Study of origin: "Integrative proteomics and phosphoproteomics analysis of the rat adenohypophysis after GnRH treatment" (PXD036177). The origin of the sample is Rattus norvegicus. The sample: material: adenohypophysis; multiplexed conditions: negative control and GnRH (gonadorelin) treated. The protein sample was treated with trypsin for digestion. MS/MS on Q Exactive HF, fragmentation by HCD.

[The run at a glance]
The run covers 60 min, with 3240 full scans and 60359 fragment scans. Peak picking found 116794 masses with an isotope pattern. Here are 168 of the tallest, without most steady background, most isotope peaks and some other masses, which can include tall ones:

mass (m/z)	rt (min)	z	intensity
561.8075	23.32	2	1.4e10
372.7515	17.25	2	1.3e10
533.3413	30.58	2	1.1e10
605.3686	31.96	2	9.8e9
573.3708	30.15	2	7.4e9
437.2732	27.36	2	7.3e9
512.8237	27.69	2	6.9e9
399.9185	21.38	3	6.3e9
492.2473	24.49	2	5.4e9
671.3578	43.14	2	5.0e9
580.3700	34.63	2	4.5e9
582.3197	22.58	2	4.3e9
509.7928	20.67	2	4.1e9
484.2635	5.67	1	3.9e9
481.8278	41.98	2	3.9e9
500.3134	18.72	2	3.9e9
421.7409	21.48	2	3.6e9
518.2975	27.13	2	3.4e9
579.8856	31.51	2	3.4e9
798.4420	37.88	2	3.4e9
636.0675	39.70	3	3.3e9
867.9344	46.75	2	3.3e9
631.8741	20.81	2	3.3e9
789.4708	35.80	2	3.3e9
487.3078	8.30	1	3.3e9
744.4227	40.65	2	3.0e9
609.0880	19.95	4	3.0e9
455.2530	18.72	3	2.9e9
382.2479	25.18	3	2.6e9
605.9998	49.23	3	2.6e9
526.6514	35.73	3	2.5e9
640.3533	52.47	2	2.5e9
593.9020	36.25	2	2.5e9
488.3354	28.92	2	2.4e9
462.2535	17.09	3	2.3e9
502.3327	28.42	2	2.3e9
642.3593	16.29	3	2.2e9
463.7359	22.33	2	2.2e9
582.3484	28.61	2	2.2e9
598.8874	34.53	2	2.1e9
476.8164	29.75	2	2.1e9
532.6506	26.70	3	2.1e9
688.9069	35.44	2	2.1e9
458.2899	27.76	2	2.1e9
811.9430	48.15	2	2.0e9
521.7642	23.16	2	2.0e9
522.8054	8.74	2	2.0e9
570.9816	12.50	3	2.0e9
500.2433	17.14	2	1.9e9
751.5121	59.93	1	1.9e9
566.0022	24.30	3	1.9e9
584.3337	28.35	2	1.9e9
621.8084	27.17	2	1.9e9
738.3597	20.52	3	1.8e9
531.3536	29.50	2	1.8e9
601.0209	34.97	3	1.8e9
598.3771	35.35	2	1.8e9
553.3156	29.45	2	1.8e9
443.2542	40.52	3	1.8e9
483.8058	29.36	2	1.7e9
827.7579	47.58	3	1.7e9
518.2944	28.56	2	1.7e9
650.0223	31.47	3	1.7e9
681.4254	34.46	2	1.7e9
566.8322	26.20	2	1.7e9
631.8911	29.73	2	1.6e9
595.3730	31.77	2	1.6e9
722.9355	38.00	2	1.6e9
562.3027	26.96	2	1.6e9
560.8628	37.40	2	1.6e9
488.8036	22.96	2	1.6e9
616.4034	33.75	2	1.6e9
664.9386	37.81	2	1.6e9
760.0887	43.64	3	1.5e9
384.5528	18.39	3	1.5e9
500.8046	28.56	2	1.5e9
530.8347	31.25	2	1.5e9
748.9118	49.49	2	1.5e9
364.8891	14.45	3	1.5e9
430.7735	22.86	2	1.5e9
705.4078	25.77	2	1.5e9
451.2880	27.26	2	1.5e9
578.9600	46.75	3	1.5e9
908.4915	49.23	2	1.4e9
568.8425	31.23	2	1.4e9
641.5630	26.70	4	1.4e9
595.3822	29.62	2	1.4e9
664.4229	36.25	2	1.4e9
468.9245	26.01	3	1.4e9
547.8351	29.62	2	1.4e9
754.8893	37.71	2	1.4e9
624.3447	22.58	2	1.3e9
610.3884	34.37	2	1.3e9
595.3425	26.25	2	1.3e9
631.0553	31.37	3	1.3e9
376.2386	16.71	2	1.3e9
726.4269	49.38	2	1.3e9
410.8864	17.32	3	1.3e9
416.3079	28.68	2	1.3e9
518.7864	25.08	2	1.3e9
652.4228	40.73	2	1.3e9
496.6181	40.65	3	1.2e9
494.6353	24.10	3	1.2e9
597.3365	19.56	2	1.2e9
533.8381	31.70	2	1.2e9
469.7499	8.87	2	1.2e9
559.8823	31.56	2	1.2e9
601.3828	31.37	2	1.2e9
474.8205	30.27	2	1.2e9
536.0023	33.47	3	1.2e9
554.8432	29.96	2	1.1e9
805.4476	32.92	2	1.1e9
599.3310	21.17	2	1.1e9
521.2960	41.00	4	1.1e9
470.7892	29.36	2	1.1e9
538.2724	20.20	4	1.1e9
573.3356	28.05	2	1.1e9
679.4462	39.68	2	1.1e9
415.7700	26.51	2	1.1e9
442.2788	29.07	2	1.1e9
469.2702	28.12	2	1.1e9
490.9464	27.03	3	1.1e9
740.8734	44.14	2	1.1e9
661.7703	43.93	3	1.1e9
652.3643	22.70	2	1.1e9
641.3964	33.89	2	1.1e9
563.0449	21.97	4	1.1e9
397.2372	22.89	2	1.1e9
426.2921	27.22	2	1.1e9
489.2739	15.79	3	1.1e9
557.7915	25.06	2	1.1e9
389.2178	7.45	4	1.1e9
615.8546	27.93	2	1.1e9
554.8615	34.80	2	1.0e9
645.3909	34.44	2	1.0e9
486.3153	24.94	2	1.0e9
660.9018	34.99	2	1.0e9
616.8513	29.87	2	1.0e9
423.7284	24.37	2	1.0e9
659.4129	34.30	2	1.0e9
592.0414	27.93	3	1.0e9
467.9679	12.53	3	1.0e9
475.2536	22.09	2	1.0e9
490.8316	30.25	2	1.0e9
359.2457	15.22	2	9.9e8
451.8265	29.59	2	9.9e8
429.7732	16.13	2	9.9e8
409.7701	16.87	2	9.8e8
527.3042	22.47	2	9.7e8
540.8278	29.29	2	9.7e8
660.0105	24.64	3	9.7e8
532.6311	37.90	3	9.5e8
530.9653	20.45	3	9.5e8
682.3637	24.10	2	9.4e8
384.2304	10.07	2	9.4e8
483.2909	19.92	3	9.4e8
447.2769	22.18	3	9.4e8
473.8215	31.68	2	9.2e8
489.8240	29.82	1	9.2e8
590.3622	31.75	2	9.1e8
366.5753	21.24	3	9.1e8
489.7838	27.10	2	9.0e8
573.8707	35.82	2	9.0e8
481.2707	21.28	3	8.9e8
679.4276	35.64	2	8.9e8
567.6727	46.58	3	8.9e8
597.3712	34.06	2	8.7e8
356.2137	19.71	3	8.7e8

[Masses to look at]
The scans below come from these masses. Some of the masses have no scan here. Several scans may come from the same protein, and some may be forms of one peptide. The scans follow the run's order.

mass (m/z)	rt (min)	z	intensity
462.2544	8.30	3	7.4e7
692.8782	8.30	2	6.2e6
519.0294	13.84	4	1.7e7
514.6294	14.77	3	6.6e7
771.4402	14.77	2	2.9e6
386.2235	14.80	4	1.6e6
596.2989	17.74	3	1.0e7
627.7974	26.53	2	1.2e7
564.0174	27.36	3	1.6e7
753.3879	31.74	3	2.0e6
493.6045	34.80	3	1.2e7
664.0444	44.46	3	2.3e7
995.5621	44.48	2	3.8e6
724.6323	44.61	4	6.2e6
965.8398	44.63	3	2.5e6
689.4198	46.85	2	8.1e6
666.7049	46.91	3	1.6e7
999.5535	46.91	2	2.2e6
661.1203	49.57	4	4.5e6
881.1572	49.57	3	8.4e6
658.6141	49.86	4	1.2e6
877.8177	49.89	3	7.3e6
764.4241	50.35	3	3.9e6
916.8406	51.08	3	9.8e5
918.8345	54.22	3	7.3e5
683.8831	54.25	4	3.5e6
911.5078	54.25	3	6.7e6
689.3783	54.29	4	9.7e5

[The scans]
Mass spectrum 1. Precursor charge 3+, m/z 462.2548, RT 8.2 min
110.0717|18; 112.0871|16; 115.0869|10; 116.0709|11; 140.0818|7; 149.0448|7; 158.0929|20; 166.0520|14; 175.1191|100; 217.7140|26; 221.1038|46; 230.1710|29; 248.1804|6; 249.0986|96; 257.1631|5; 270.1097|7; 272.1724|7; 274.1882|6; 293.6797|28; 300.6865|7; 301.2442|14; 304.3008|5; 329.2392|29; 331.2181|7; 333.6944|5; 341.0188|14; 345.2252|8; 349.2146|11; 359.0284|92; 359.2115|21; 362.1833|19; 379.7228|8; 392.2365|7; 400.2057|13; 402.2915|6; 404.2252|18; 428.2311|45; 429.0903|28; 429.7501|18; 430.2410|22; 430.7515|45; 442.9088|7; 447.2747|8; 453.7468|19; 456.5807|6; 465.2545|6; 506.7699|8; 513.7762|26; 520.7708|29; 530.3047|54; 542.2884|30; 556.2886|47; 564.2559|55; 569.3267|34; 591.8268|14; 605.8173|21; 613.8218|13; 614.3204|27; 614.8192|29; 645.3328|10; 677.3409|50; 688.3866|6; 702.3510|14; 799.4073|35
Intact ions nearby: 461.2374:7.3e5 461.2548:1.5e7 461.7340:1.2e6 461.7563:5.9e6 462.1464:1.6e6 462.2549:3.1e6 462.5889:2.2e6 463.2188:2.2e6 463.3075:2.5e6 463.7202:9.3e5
First choice: (tmt)-EARPGN(deam)GQAVR
How sure: very high
From: Putative protein-lysine deacylase ABHD14B (Abhd14b, Q6DGG1)
Explained peaks: imm(R-NH3) = 112.09; y1-NH3 = 158.09; y1 = 175.12; cleaved tag = 230.17; y2-NH3 = 257.16; internal PGN(deam) = 270.11; y2 = 274.19; b3++ = 293.68; a1 = 331.22; b4-NH3++ = 333.69; y3 = 345.23; b1 = 359.21; y8++ = 400.21; b6++ = 428.23; p-NH3+++ = 456.58; y10++ = 513.78; b8++ = 520.77; y5 = 530.30; b9++ = 556.29; b3-NH3 = 569.33; b10++ = 605.82; y6 = 645.33; y7 = 702.35; y8 = 799.41

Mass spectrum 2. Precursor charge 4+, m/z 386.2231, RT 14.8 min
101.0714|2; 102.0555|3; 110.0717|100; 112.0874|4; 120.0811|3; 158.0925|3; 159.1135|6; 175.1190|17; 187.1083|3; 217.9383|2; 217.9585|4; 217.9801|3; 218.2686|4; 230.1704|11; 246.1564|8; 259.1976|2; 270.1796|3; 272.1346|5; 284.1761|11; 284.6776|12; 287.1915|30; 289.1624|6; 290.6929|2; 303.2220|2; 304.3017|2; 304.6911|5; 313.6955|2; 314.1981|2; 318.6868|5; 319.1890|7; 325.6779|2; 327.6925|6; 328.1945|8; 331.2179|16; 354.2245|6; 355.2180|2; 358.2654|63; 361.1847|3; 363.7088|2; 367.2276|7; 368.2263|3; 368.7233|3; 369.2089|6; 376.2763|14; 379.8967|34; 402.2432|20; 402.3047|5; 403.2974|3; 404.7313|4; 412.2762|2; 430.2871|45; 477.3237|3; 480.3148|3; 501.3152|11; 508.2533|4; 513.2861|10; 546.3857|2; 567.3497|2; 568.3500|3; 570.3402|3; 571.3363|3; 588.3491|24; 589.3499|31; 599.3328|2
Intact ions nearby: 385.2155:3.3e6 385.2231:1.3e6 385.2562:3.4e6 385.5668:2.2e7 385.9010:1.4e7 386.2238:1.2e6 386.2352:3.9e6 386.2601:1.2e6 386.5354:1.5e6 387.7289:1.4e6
First choice: (tmt)-HLQEAEQTK(tmt)
How sure: very high
From: Importin 9 (Ipo9, D4A857)
Explained peaks: imm(Q) = 101.07; imm(E) = 102.06; imm(H) = 110.07; cleaved tag = 230.17; b3++ = 304.69; y1-H2O = 358.27; b1 = 367.23; b4++ = 369.21; y1 = 376.28; b5++ = 404.73; y2 = 477.32; b2 = 480.31; y3-NH3 = 588.35

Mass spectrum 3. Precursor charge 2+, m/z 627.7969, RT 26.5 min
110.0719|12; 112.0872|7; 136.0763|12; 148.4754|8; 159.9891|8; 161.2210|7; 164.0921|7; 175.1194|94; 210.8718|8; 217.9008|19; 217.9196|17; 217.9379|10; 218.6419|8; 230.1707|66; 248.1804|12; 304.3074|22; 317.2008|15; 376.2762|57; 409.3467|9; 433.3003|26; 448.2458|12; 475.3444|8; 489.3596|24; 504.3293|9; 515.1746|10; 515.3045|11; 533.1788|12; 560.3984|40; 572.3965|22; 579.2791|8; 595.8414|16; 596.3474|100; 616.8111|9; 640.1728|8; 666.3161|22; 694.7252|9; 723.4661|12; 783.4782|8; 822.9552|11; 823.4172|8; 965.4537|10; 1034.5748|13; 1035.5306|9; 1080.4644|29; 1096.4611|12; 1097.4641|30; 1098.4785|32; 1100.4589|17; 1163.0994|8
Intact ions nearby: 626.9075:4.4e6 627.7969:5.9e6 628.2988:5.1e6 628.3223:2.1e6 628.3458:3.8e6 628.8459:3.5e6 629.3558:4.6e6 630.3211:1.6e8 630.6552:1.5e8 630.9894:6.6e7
First choice: (tmt)-SMMSPMADR
How sure: moderate
From: Protein SON (Son, F1MAQ7), if the peptide is right
Explained peaks: imm(R-NH3) = 112.09; y1 = 175.12; cleaved tag = 230.17; b1 = 317.20; b2 = 448.25; b3 = 579.28; b4 = 666.32; b7 = 965.45; b8 = 1080.46

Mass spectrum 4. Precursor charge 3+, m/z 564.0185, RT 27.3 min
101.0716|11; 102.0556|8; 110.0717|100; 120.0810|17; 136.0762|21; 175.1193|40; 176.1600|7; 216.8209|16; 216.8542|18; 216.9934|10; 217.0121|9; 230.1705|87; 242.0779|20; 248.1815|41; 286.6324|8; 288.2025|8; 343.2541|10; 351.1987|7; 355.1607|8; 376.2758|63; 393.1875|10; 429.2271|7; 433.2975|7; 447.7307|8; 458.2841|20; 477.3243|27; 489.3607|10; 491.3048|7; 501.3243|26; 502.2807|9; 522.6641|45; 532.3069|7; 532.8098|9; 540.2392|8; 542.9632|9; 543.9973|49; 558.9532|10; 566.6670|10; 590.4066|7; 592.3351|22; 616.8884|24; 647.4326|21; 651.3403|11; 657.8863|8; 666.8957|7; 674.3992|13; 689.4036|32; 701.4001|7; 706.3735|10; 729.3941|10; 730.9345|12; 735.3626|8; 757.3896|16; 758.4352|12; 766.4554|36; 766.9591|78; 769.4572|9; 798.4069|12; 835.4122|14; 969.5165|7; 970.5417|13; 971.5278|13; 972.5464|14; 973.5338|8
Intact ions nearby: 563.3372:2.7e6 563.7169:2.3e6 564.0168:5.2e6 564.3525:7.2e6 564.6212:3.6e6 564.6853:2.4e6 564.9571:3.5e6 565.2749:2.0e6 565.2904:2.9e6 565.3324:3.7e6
First choice: (tmt)-LDSVK(tmt)PSEK(tmt)
How sure: high
From: Arf-GAP with Rho-GAP domain, ANK repeat and PH domain-containing protein 1 (Arap1, A0A8I6AQA1)
Explained peaks: imm(E) = 102.06; cleaved tag = 230.17; b1 = 343.25; y1 = 376.28; b2 = 458.28; b5++ = 501.32; y7++ = 616.89; b8++ = 657.89; y8++ = 674.40; y4 = 689.40

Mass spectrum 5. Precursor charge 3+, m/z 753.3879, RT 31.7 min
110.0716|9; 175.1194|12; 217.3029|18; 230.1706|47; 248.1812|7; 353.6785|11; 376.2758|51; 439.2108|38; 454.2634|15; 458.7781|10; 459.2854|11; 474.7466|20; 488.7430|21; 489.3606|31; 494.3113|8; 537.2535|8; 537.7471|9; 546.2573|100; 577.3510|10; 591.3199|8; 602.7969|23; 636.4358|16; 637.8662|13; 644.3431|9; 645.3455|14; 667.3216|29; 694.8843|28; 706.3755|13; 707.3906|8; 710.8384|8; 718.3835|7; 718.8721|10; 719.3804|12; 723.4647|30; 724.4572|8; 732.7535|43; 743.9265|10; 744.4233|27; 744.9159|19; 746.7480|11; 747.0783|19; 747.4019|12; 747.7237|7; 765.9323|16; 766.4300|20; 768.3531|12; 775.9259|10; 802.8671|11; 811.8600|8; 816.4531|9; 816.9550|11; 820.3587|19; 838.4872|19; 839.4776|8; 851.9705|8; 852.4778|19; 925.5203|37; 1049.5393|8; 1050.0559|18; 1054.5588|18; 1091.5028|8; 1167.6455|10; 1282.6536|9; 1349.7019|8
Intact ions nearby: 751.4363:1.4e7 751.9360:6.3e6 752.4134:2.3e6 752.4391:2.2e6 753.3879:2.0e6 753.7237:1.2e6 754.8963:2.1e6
First choice: (tmt)-SHHDGNVDLESDSFLK(tmt)
How sure: very high
From: Protein SON (Son, F1MAQ7)
Explained peaks: imm(H) = 110.07; cleaved tag = 230.17; b4++ = 353.68; y1 = 376.28; b6++ = 439.21; b2 = 454.26; b7++ = 488.74; y2 = 489.36; b8-H2O++ = 537.25; b8-NH3++ = 537.75; b8++ = 546.26; b3 = 591.32; b9++ = 602.80; y3 = 636.44; b10++ = 667.32; b11++ = 710.84; y4 = 723.46; p-NH3+++ = 747.72; b12++ = 768.35; b13-H2O++ = 802.87; b13++ = 811.86; y5 = 838.49; y6 = 925.52; y7 = 1054.56; b8 = 1091.50; y8 = 1167.65; y9 = 1282.65

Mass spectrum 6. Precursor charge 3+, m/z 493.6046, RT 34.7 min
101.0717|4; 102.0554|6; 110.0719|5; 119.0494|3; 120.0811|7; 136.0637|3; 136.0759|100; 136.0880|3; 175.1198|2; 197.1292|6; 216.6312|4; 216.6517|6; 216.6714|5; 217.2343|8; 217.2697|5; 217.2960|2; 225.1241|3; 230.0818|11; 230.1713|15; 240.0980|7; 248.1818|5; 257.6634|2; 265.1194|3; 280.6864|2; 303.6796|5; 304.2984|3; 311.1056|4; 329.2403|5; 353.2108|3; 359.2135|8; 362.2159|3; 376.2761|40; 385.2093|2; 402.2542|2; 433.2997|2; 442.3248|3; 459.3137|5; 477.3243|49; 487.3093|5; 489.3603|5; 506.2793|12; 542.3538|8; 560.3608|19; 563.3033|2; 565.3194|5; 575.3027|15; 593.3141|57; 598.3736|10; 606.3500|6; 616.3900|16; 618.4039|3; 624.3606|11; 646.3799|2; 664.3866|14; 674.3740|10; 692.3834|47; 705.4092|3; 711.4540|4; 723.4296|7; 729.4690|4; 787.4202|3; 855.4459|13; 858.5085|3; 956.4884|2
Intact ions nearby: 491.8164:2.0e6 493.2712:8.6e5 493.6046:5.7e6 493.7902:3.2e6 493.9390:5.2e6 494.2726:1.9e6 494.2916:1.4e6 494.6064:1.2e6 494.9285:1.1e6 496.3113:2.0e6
First choice: (tmt)-EFSVYM(ox)TK(tmt)
How sure: very high
From: Aspartate aminotransferase, mitochondrial (Got2, P00507)
Explained peaks: imm(E) = 102.06; imm(F) = 120.08; imm(Y) = 136.08; cleaved tag = 230.17; y3-H2O++ = 303.68; internal YM(ox) = 311.11; b1 = 359.21; y1 = 376.28; y4-H2O++ = 385.21; y2-H2O = 459.31; y2 = 477.32; b2 = 506.28; y3-CH4SO = 560.36; a3 = 565.32; b3-H2O = 575.30; b3 = 593.31; y3-H2O = 606.35; y3 = 624.36; a4 = 664.39; b4-H2O = 674.37; b4 = 692.38; y4-CH4SO = 723.43; y4 = 787.42; b5 = 855.45; y6-NH3 = 956.49

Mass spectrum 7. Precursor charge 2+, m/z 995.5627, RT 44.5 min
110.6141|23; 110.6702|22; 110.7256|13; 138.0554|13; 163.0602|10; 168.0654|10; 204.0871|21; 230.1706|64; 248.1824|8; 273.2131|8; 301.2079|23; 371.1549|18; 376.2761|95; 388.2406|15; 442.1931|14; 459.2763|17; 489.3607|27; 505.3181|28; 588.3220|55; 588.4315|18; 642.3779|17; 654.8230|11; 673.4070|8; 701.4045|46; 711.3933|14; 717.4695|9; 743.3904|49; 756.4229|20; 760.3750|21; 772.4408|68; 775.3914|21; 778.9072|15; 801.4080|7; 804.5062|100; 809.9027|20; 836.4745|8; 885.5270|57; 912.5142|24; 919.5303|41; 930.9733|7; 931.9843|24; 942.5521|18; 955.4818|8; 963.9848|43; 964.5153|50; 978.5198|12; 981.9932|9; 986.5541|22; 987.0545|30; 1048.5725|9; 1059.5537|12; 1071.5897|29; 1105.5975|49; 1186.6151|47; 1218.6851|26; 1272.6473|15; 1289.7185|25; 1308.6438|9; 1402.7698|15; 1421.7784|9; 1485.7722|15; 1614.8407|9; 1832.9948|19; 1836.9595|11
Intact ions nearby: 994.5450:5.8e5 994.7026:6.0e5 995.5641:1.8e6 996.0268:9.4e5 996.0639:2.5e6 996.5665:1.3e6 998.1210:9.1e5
First choice: (tmt)-ASAELALGEN(deam)SEVLK(tmt)
How sure: very high
From: Aspartate aminotransferase, mitochondrial (Got2, P00507)
Explained peaks: cleaved tag = 230.17; a1 = 273.21; b1 = 301.21; y1 = 376.28; b2 = 388.24; b3 = 459.28; y2 = 489.36; b4 = 588.32; y3 = 588.43; a5 = 673.41; b5 = 701.40; y4 = 717.47; b6 = 772.44; y5 = 804.51; b7 = 885.53; y6 = 919.53; b8 = 942.55; p-H2O++ = 986.55; p-NH3++ = 987.05; y7 = 1048.57; b9 = 1071.59; y8 = 1105.60; b10 = 1186.62; y9 = 1218.69; y10 = 1289.72; b14 = 1614.84

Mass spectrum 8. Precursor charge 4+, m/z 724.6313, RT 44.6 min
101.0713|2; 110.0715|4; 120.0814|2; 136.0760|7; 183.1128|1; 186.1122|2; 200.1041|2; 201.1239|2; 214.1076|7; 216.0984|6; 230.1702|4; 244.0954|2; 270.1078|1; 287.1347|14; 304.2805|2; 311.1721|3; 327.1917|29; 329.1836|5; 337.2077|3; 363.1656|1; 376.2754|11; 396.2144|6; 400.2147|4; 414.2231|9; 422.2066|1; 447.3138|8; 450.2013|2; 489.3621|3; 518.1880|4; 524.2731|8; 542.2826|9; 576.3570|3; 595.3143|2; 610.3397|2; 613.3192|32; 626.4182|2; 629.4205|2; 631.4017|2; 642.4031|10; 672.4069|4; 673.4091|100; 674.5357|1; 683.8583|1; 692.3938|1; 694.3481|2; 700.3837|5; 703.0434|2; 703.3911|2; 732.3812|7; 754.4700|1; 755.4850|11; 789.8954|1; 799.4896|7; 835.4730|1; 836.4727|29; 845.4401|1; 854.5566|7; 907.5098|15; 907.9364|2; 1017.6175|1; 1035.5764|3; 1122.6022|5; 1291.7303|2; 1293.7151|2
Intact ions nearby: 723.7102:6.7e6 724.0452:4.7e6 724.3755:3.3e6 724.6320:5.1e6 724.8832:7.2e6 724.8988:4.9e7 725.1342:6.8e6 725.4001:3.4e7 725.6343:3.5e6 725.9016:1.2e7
First choice: (tmt)-TPTLIVYGDQDPM(ox)GSSSFQHLK(tmt)
How sure: very high
From: Putative protein-lysine deacylase ABHD14B (Abhd14b, Q6DGG1)
Explained peaks: imm(Q) = 101.07; imm(H) = 110.07; imm(F) = 120.08; imm(Y) = 136.08; cleaved tag = 230.17; y1 = 376.28; y2 = 489.36; y9++ = 610.34; y3 = 626.42; b4 = 642.40; y10++ = 683.86; y11-CH4SO++ = 700.38; y11++ = 732.38; y4 = 754.47; b5 = 755.49; y12++ = 789.90; b6 = 854.56; b7 = 1017.62

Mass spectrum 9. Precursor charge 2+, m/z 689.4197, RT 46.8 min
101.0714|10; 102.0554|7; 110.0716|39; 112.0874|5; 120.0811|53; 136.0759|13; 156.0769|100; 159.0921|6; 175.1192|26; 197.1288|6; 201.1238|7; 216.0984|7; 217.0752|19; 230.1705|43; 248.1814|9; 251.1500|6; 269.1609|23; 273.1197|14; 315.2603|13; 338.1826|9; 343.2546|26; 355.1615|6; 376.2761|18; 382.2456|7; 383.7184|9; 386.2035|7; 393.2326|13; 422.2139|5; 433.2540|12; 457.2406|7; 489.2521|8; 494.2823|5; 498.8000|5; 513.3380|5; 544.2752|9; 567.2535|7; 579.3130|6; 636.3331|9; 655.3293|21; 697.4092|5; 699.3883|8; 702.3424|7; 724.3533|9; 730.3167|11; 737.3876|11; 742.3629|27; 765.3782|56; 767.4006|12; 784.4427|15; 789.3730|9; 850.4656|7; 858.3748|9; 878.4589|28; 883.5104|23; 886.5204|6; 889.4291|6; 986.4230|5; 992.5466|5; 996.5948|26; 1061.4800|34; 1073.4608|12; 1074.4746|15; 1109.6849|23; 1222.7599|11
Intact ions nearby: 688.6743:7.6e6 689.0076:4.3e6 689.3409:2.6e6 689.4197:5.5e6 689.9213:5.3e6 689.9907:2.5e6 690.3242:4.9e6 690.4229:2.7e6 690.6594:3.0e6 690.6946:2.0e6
First choice: (tmt)-IPEQSVLLLH
How sure: very high
From: Aspartate aminotransferase, mitochondrial (Got2, P00507)
Explained peaks: imm(Q) = 101.07; imm(E) = 102.06; imm(H) = 110.07; y1 = 156.08; cleaved tag = 230.17; y2-H2O = 251.15; y2 = 269.16; a1 = 315.26; b1 = 343.25; internal PEQ = 355.16; y3 = 382.25; b4 = 697.41; b5 = 784.44; b6 = 883.51; b7 = 996.59; b8 = 1109.68; b9 = 1222.76

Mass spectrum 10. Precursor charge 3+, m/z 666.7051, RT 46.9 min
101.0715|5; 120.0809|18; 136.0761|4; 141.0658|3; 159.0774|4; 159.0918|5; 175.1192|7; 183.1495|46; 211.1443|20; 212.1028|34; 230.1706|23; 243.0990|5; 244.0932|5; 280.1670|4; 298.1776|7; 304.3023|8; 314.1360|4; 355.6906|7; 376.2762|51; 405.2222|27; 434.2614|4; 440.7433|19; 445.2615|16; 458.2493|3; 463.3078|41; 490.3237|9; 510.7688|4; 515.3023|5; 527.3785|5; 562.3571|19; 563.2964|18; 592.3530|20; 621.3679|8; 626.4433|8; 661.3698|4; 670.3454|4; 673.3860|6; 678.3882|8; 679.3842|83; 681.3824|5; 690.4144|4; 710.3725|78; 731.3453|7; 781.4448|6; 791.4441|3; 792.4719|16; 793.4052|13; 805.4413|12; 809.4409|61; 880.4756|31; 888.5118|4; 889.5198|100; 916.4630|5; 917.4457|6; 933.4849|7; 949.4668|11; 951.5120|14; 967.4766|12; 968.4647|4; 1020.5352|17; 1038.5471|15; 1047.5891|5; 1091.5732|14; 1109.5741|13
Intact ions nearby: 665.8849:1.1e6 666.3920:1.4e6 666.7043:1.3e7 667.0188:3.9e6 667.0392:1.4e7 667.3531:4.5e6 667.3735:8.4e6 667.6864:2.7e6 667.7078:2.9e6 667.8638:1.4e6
First choice: (tmt)-GFEFVAASAPISESK(tmt)
How sure: very high
From: Protein SON (Son, F1MAQ7)
Explained peaks: imm(F) = 120.08; internal AS-H2O = 141.07; internal AS = 159.08; internal PI-CO = 183.15; internal PI = 211.14; cleaved tag = 230.17; internal PIS-H2O = 280.17; internal PIS = 298.18; y1 = 376.28; b2 = 434.26; y6++ = 445.26; y2 = 463.31; b3 = 563.30; y3 = 592.35; y4-H2O = 661.37; y4 = 679.38; b4 = 710.37; a5 = 781.44; y5 = 792.47; b5 = 809.44; b6 = 880.48; y6 = 889.52; b7 = 951.51; b8-H2O = 1020.54; b8 = 1038.55; y8 = 1047.59; b9-H2O = 1091.57; b9 = 1109.57
Likely also present: (tmt)-FIMGDSSVQDQWK(tmt)/3 at m/z 667.02, with b2 = 490.32; y2 = 562.36; b3 = 621.37; b4 = 678.39; y3 = 690.41; y4 = 805.44; b7 = 967.48

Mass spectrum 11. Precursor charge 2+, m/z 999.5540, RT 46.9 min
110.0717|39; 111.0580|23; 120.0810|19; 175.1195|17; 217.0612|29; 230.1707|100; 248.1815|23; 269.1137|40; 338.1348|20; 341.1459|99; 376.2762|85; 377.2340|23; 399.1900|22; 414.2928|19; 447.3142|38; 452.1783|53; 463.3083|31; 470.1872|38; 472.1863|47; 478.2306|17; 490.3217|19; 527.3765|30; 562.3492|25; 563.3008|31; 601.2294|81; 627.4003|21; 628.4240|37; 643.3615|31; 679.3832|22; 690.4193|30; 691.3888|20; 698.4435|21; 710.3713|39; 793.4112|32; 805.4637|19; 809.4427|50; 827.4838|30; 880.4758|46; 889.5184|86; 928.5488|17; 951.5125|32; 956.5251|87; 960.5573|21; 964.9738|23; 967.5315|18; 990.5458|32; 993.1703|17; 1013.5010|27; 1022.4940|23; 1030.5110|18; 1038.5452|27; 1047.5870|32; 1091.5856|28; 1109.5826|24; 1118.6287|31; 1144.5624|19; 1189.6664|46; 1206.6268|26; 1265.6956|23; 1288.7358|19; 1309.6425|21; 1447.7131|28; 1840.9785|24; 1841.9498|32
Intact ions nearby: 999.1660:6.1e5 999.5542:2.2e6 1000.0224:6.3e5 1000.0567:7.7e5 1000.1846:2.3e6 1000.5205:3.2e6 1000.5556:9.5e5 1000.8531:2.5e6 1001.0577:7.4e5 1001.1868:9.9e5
The same neutral mass as scan 10, at another charge and at about the same time. Shared peaks include scan 10's b7, b8, b9, y1, y2, y4, y6 and y8.
First choice: (tmt)-GFEFVAASAPISESK(tmt)
How sure: very high
From: Protein SON (Son, F1MAQ7)
Explained peaks: imm(F) = 120.08; cleaved tag = 230.17; y1 = 376.28; y2 = 463.31; b3 = 563.30; y4 = 679.38; b4 = 710.37; b5 = 809.44; b6 = 880.48; y6 = 889.52; b7 = 951.51; y7 = 960.56; p-H2O++ = 990.55; b8 = 1038.55; y8 = 1047.59; b9 = 1109.58; y9 = 1118.63; y10 = 1189.67; b10 = 1206.63; y11 = 1288.74

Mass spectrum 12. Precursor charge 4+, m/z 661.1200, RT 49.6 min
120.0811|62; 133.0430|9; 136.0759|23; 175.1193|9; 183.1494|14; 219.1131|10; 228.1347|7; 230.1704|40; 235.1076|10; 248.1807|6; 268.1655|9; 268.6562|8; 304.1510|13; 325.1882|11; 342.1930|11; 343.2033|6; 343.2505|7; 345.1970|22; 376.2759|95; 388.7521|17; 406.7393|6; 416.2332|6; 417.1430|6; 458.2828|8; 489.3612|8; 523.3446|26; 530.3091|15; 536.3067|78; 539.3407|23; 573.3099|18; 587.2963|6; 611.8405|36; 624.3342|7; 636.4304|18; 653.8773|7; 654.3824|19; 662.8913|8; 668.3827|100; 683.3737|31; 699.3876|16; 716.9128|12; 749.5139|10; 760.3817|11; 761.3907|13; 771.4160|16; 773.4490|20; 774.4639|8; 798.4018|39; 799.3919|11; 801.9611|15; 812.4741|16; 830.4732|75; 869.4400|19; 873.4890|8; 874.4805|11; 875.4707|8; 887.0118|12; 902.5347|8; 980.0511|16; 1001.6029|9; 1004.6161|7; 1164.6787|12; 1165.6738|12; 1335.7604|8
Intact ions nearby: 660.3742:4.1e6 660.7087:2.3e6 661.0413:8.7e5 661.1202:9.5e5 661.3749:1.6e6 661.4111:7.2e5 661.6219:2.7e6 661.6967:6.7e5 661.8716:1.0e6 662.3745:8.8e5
First choice: (tmt)-N(deam)LDK(tmt)EYLPIGGLADFC(cam)K(tmt)
How sure: very high
From: Aspartate aminotransferase, mitochondrial (Got2, P00507)
Explained peaks: imm(F) = 120.08; imm(C(cam)) = 133.04; imm(Y) = 136.08; internal IGG = 228.13; cleaved tag = 230.17; internal PIG = 268.17; y2++ = 268.66; internal PIGG = 325.19; y3++ = 342.19; b1 = 345.20; y1 = 376.28; b2 = 458.28; b5++ = 530.31; y2 = 536.31; b3 = 573.31; b6++ = 611.84; b7++ = 668.38; y3 = 683.37; b8++ = 716.91; b9++ = 773.45; y4 = 798.40; b10++ = 801.96; b11++ = 830.47; y5 = 869.44; b12++ = 887.01; b14++ = 980.05; b7 = 1335.76

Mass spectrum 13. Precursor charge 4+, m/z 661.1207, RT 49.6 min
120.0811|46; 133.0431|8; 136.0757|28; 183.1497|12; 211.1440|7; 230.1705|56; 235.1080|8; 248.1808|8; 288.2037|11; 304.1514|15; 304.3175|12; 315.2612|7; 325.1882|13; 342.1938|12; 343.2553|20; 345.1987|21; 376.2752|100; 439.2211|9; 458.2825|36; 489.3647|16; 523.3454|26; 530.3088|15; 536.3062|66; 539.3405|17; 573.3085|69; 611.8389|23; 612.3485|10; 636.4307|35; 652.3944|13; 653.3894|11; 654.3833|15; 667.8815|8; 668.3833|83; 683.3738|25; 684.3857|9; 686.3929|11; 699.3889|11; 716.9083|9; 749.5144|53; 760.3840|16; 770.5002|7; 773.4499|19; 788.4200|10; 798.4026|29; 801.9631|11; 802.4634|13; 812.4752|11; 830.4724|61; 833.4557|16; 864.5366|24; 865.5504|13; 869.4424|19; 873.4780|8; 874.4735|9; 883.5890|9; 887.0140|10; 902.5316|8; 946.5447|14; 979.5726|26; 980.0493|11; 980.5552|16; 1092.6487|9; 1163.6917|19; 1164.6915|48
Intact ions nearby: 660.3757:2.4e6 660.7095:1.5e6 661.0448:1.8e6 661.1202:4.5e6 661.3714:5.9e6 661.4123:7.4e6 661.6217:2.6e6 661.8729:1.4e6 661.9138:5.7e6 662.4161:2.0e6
Same precursor as scan 12 and at about the same time. The peaks in common include that scan's b12++, b14++, y1, y2, y3, y3++, y4 and y5.
First choice: (tmt)-N(deam)LDK(tmt)EYLPIGGLADFC(cam)K(tmt)
How sure: very high
From: Aspartate aminotransferase, mitochondrial (Got2, P00507)
Explained peaks: imm(F) = 120.08; imm(C(cam)) = 133.04; imm(Y) = 136.08; internal LP-CO = 183.15; internal LP = 211.14; cleaved tag = 230.17; internal PIGG = 325.19; y3++ = 342.19; b1 = 345.20; y1 = 376.28; b2 = 458.28; b5++ = 530.31; y2 = 536.31; b3 = 573.31; b6++ = 611.84; b7++ = 668.38; y3 = 683.37; b8++ = 716.91; b9++ = 773.45; y4 = 798.40; b10++ = 801.96; b10++ isotope = 802.46; b11++ = 830.47; y5 = 869.44; b12++ = 887.01; b14++ = 980.05; b14++ isotope = 980.56

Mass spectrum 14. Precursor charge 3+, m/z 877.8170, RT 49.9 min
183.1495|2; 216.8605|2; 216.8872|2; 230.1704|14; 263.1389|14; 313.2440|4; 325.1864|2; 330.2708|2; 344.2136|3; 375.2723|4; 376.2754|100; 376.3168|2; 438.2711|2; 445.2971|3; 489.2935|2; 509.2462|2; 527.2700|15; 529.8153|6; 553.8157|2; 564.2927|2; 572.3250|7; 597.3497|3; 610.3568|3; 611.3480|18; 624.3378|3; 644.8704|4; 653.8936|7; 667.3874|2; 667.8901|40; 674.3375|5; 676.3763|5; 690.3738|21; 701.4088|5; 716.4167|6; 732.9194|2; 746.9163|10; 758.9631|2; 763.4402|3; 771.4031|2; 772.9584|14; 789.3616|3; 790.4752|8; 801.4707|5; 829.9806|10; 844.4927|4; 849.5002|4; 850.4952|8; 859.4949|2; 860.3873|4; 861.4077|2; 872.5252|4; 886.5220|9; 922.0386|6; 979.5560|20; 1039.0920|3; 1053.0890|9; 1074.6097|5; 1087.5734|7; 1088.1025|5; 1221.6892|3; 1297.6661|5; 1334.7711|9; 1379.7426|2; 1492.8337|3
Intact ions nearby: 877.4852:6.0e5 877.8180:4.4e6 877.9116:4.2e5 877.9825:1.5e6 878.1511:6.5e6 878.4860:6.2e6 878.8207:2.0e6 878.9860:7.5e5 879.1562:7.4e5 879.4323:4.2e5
First choice: (tmt)-NLDK(tmt)EYLPIGGLADFC(triox)K(tmt)
How sure: high
From: Aspartate aminotransferase, mitochondrial (Got2, P00507)
Explained peaks: cleaved tag = 230.17; internal PIGG = 325.19; b1 = 344.21; y1 = 376.28; internal PIGGL = 438.27; y2 = 527.27; b5++ = 529.82; b3 = 572.33; b6++ = 611.35; b7++ = 667.89; y3 = 674.34; b8++ = 716.42; b9++ = 772.96; y4 = 789.36; b10++ = 801.47; b11++ = 829.98; b12++ = 886.52; b13++ = 922.04; b14++ = 979.56; b15++ = 1053.09; b6 = 1221.69; y10 = 1297.67; b7 = 1334.77

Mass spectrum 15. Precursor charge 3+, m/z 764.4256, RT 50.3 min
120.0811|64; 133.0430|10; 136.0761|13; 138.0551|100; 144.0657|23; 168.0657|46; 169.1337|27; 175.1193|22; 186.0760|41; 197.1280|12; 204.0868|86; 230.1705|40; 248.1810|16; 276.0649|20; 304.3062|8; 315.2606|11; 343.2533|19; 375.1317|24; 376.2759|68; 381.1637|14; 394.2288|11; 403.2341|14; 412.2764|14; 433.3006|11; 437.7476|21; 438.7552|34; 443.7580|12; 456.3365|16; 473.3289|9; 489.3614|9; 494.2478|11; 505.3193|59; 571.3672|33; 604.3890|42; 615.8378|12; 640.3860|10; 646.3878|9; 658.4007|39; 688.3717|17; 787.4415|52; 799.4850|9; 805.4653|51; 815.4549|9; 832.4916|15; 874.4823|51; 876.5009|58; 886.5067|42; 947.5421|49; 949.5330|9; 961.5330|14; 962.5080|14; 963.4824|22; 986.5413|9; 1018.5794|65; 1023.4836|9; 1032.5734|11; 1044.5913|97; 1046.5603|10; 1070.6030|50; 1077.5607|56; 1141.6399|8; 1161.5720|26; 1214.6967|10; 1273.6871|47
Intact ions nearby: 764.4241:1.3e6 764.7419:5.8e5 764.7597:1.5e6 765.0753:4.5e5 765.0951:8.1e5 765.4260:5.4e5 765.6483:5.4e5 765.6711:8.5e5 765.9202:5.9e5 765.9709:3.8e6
First choice: (tmt)-ILDSFAAAPVPMSTAVLR with O-linked sugar of composition HexNAc1 (+203.079 Da); the site is not settled
How sure: high
From: Protein SON (Son, F1MAQ7)
Explained peaks: imm(F) = 120.08; ox HexNAc fragment = 138.06; ox HexNAc fragment = 144.07; ox HexNAc-2H2O = 168.07; internal PV-CO = 169.13; y1 = 175.12; ox HexNAc-H2O = 186.08; internal PV = 197.13; ox HexNAc = 204.09; cleaved tag = 230.17; a1 = 315.26; b1 = 343.25; y8++ = 437.75; b2 = 456.34; b3 = 571.37; b4-H2O = 640.39; y6 = 646.39; b4 = 658.40; b5 = 805.47; y8 = 874.48; b6 = 876.50; b7 = 947.54; b8 = 1018.58; Y0++ = 1044.59; y10 = 1070.60; y11 = 1141.64; b10 = 1214.70

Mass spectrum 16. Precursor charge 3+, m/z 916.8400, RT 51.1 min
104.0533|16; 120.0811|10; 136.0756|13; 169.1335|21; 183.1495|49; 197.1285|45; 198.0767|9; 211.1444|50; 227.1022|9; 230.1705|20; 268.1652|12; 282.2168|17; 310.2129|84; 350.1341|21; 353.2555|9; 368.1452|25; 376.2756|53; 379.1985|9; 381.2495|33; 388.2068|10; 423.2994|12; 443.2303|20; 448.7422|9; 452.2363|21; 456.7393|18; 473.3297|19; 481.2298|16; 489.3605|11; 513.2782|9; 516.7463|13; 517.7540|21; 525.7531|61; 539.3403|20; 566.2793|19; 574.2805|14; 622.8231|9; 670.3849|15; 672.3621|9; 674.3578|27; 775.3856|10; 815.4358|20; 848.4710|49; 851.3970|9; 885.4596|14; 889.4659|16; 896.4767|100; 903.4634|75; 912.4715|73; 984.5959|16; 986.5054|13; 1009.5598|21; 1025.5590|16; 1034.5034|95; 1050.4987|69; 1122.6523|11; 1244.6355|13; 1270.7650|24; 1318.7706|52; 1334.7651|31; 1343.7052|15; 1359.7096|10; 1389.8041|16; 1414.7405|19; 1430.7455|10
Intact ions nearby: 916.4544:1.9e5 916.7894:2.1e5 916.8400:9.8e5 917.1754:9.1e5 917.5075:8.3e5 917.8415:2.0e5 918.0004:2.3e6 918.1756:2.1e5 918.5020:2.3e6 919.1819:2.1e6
First choice: (tmt)-EVTDTQM(ox)PLVAPVILPEMYK(tmt)
How sure: moderate
Next best: (tmt)-EVTDTQMPLVAPVILPEM(ox)YK(tmt) - very low
The site of the modification is ambiguous.
From: Importin 9 (Ipo9, D4A857)
Explained peaks for the first candidate: imm(M) = 104.05; imm(Y) = 136.08; cleaved tag = 230.17; internal VAP = 268.17; internal PLV = 310.21; y1 = 376.28; internal PLVA = 381.25; internal PVIL = 423.30; y5++ = 448.74; y2 = 539.34; y3 = 670.38; b4 = 674.36; b6-H2O = 885.46; y5 = 896.48; b6 = 903.46; b7-CH4SO = 986.51; y6 = 1009.56; b7 = 1050.50; y7 = 1122.65; y9 = 1318.77; b10 = 1359.71; y10 = 1389.80; b11 = 1430.75

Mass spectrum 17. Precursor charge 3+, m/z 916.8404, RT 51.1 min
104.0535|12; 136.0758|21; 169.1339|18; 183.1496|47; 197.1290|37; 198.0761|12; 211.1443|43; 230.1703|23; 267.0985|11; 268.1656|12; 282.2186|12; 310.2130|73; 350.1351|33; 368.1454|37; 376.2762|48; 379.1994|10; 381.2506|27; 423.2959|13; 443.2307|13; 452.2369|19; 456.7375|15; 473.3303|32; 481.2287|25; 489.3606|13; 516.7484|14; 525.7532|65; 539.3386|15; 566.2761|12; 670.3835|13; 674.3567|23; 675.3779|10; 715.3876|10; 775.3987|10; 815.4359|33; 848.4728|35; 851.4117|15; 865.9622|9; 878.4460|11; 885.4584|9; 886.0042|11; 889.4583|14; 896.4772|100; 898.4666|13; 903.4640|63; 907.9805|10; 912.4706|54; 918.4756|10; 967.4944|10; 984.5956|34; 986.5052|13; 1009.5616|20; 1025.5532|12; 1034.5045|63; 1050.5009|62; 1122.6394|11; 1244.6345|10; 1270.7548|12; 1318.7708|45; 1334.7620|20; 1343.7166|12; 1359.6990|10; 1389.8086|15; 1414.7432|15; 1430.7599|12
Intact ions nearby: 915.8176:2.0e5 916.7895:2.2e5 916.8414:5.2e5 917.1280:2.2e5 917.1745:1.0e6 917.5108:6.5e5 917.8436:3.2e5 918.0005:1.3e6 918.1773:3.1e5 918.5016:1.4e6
First choice: (tmt)-EVTDTQM(ox)PLVAPVILPEMYK(tmt)
How sure: high
From: Importin 9 (Ipo9, D4A857)
Explained peaks: imm(M) = 104.05; imm(Y) = 136.08; cleaved tag = 230.17; internal VAP = 268.17; internal PLV = 310.21; y1 = 376.28; internal PLVA = 381.25; internal PVIL = 423.30; y2 = 539.34; y3 = 670.38; b4 = 674.36; b5 = 775.40; b6-H2O = 885.46; y5 = 896.48; b6 = 903.46; b7-CH4SO = 986.51; y6 = 1009.56; b7 = 1050.50; y7 = 1122.64; y9 = 1318.77; b10 = 1359.70; y10 = 1389.81; b11 = 1430.76

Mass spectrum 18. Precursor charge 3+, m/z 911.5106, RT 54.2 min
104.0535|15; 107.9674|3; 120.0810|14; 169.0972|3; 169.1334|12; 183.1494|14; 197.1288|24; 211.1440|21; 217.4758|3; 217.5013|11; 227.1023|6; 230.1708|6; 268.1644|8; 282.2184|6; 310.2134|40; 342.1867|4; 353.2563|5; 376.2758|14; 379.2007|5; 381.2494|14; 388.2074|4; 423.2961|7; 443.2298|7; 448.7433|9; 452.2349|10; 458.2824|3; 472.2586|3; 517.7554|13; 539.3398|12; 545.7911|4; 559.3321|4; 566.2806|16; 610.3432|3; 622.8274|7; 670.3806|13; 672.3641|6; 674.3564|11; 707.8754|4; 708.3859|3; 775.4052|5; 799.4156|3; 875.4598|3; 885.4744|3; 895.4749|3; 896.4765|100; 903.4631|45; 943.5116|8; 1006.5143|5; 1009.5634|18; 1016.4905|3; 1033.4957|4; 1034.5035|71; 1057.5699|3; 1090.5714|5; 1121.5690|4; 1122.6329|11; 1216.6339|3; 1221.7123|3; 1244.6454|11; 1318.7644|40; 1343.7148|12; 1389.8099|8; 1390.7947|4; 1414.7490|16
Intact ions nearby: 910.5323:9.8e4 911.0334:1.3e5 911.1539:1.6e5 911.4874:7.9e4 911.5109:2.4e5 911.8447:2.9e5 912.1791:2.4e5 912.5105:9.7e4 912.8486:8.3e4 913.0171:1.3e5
Relative to scan 17, the neutral mass is about 15.99 Da lighter. Shared peaks include scan 17's b6, y1, y2, y3, y5, y6, y9 and y10. Shifted by that mass: that scan's b7 to 1034.50, b10 to 1343.71, b11 to 1414.75.
First choice: (tmt)-EVTDTQMPLVAPVILPEMYK(tmt)
How sure: very high
From: Importin 9 (Ipo9, D4A857)
Explained peaks: imm(M) = 104.05; internal AP = 169.10; internal PV-CO = 169.13; internal PL-CO = 183.15; internal PV = 197.13; internal PL = 211.14; internal PE = 227.10; cleaved tag = 230.17; internal VAP = 268.16; internal PLV = 310.21; internal MPL = 342.19; y1 = 376.28; internal PLVA = 381.25; internal PVIL = 423.30; y5++ = 448.74; b2 = 458.28; y2 = 539.34; b3 = 559.33; y3 = 670.38; b4 = 674.36; b5 = 775.41; y4 = 799.42; y5 = 896.48; b6 = 903.46; a7 = 1006.51; y6 = 1009.56; b7-H2O = 1016.49; b7 = 1034.50; y8 = 1221.71; b9 = 1244.65; y9 = 1318.76; b10 = 1343.71; y10 = 1389.81; b11 = 1414.75

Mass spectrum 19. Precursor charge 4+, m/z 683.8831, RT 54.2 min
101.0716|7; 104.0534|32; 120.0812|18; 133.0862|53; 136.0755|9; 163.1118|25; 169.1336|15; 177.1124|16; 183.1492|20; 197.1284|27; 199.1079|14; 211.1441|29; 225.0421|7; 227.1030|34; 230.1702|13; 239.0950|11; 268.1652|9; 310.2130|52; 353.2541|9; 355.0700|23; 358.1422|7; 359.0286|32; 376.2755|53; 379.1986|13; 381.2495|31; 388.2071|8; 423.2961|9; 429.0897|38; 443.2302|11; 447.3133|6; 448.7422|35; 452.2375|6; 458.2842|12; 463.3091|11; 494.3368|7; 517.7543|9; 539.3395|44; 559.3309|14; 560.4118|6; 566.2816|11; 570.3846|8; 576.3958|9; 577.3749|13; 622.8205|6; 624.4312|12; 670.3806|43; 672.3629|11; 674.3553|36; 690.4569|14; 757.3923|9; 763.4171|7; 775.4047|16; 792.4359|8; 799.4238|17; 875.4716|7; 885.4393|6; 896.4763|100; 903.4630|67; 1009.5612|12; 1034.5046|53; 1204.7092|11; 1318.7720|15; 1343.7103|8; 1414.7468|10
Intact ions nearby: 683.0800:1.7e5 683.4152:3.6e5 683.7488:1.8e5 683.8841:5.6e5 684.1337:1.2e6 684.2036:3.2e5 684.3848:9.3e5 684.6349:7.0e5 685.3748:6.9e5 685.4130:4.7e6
The same neutral mass as scan 18, at another charge and at about the same time. The peaks in common include scan 18's y1, y2, y3, y4, y5, y5++, y6 and y9.
First choice: (tmt)-EVTDTQMPLVAPVILPEMYK(tmt)
How sure: very high
From: Importin 9 (Ipo9, D4A857)
Explained peaks: imm(Q) = 101.07; imm(M) = 104.05; imm(Y) = 136.08; internal PV-CO = 169.13; internal PL-CO = 183.15; internal PV = 197.13; internal PE-CO = 199.11; internal PL = 211.14; internal PE = 227.10; cleaved tag = 230.17; internal VAP = 268.17; internal PLV = 310.21; internal PEM = 358.14; y1 = 376.28; internal PLVA = 381.25; internal PVIL = 423.30; y5++ = 448.74; b2 = 458.28; y2 = 539.34; b3 = 559.33; internal PLVAPV = 577.37; y3 = 670.38; b4 = 674.36; b5-H2O = 757.39; b5 = 775.40; y4 = 799.42; a6 = 875.47; y5 = 896.48; b6 = 903.46; y6 = 1009.56; b7 = 1034.50; y9 = 1318.77; b10 = 1343.71; b11 = 1414.75

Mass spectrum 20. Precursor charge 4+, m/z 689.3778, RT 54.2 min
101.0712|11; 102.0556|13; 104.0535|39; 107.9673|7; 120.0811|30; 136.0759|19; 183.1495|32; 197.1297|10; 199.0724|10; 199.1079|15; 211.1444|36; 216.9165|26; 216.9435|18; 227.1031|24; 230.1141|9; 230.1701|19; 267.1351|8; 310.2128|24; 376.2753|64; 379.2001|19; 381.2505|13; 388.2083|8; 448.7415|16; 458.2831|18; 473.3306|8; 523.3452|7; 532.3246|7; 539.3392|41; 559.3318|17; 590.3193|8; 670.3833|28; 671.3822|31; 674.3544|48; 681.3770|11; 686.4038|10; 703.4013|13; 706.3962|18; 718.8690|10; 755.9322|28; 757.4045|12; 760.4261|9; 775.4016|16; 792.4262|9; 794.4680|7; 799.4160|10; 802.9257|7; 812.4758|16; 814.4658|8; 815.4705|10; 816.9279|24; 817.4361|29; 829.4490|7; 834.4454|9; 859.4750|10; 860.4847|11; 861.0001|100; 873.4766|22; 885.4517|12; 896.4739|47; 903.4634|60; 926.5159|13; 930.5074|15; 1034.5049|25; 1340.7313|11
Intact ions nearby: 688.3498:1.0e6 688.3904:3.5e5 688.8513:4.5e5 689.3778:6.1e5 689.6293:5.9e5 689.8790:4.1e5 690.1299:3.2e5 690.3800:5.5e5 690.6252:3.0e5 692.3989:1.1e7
First choice: unknown

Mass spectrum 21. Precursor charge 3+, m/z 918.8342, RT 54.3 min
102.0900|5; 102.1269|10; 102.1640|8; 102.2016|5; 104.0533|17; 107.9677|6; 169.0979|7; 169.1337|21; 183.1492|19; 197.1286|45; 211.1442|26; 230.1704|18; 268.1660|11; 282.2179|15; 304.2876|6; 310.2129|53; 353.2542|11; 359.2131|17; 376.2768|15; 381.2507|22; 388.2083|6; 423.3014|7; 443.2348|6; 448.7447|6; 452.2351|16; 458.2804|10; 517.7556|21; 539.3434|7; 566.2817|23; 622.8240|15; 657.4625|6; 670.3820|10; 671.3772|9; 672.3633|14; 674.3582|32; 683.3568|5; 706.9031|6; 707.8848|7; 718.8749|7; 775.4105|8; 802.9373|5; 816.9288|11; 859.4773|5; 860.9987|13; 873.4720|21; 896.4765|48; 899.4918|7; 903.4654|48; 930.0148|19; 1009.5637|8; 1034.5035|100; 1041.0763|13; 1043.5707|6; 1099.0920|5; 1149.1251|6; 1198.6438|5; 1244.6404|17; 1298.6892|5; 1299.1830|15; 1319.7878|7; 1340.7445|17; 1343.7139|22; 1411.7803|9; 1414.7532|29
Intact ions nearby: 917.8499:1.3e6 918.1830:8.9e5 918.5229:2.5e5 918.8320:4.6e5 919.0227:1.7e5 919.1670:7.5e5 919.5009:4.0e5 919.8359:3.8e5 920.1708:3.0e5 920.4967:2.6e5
First choice: no confident match

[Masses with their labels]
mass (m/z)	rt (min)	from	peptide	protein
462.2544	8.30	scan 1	(tmt)-EARPGN(deam)GQAVR	Abhd14b
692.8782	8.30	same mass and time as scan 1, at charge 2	(tmt)-EARPGN(deam)GQAVR	Abhd14b
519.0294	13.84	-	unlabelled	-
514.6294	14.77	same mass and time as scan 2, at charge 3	(tmt)-HLQEAEQTK(tmt)	Ipo9
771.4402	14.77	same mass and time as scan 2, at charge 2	(tmt)-HLQEAEQTK(tmt)	Ipo9
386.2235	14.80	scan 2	(tmt)-HLQEAEQTK(tmt)	Ipo9
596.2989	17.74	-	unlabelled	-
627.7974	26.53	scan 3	(tmt)-SMMSPMADR (uncertain)	Son, if the peptide is right
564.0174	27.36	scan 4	(tmt)-LDSVK(tmt)PSEK(tmt)	Arap1
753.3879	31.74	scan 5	(tmt)-SHHDGNVDLESDSFLK(tmt)	Son
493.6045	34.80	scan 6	(tmt)-EFSVYM(ox)TK(tmt)	Got2
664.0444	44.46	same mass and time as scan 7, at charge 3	(tmt)-ASAELALGEN(deam)SEVLK(tmt)	Got2
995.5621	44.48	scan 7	(tmt)-ASAELALGEN(deam)SEVLK(tmt)	Got2
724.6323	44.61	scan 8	(tmt)-TPTLIVYGDQDPM(ox)GSSSFQHLK(tmt)	Abhd14b
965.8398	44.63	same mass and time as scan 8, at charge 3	(tmt)-TPTLIVYGDQDPM(ox)GSSSFQHLK(tmt)	Abhd14b
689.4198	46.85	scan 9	(tmt)-IPEQSVLLLH	Got2
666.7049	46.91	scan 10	(tmt)-GFEFVAASAPISESK(tmt)	Son
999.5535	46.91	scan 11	(tmt)-GFEFVAASAPISESK(tmt)	Son
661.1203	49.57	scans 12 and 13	(tmt)-N(deam)LDK(tmt)EYLPIGGLADFC(cam)K(tmt)	Got2
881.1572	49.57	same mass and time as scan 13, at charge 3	(tmt)-N(deam)LDK(tmt)EYLPIGGLADFC(cam)K(tmt)	Got2
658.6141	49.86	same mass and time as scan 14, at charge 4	(tmt)-NLDK(tmt)EYLPIGGLADFC(triox)K(tmt)	Got2
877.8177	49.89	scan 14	(tmt)-NLDK(tmt)EYLPIGGLADFC(triox)K(tmt)	Got2
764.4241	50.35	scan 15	(tmt)-ILDSFAAAPVPMSTAVLR with O-linked sugar of composition HexNAc1 (+203.079 Da); the site is not settled	Son
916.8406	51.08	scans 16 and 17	(tmt)-EVTDTQM(ox)PLVAPVILPEMYK(tmt)	Ipo9
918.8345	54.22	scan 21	unlabelled	-
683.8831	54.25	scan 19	(tmt)-EVTDTQMPLVAPVILPEMYK(tmt)	Ipo9
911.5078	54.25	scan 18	(tmt)-EVTDTQMPLVAPVILPEMYK(tmt)	Ipo9
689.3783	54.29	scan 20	unlabelled	-

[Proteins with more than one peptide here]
- Scans 1 and 8: 2 peptides of Putative protein-lysine deacylase ABHD14B (Abhd14b, Q6DGG1). These scans cover residues 22-32 and 152-173 of its 210 residues.
- Scans 2, 16, 17, 18 and 19: 2 peptides of Importin 9 (Ipo9, D4A857). These scans cover residues 176-195 and 428-436 of its 1041 residues.
- Scans 5, 10, 11 and 15: 3 peptides of Protein SON (Son, F1MAQ7). These scans cover residues 142-157, 240-257 and 1633-1647 of its 2446 residues. Scan 3 may belong here too.
- Scans 6, 7, 9, 12, 13 and 14: 4 peptides of Aspartate aminotransferase, mitochondrial (Got2, P00507). These scans cover residues 91-122, 201-210 and 397-404 of its 430 residues.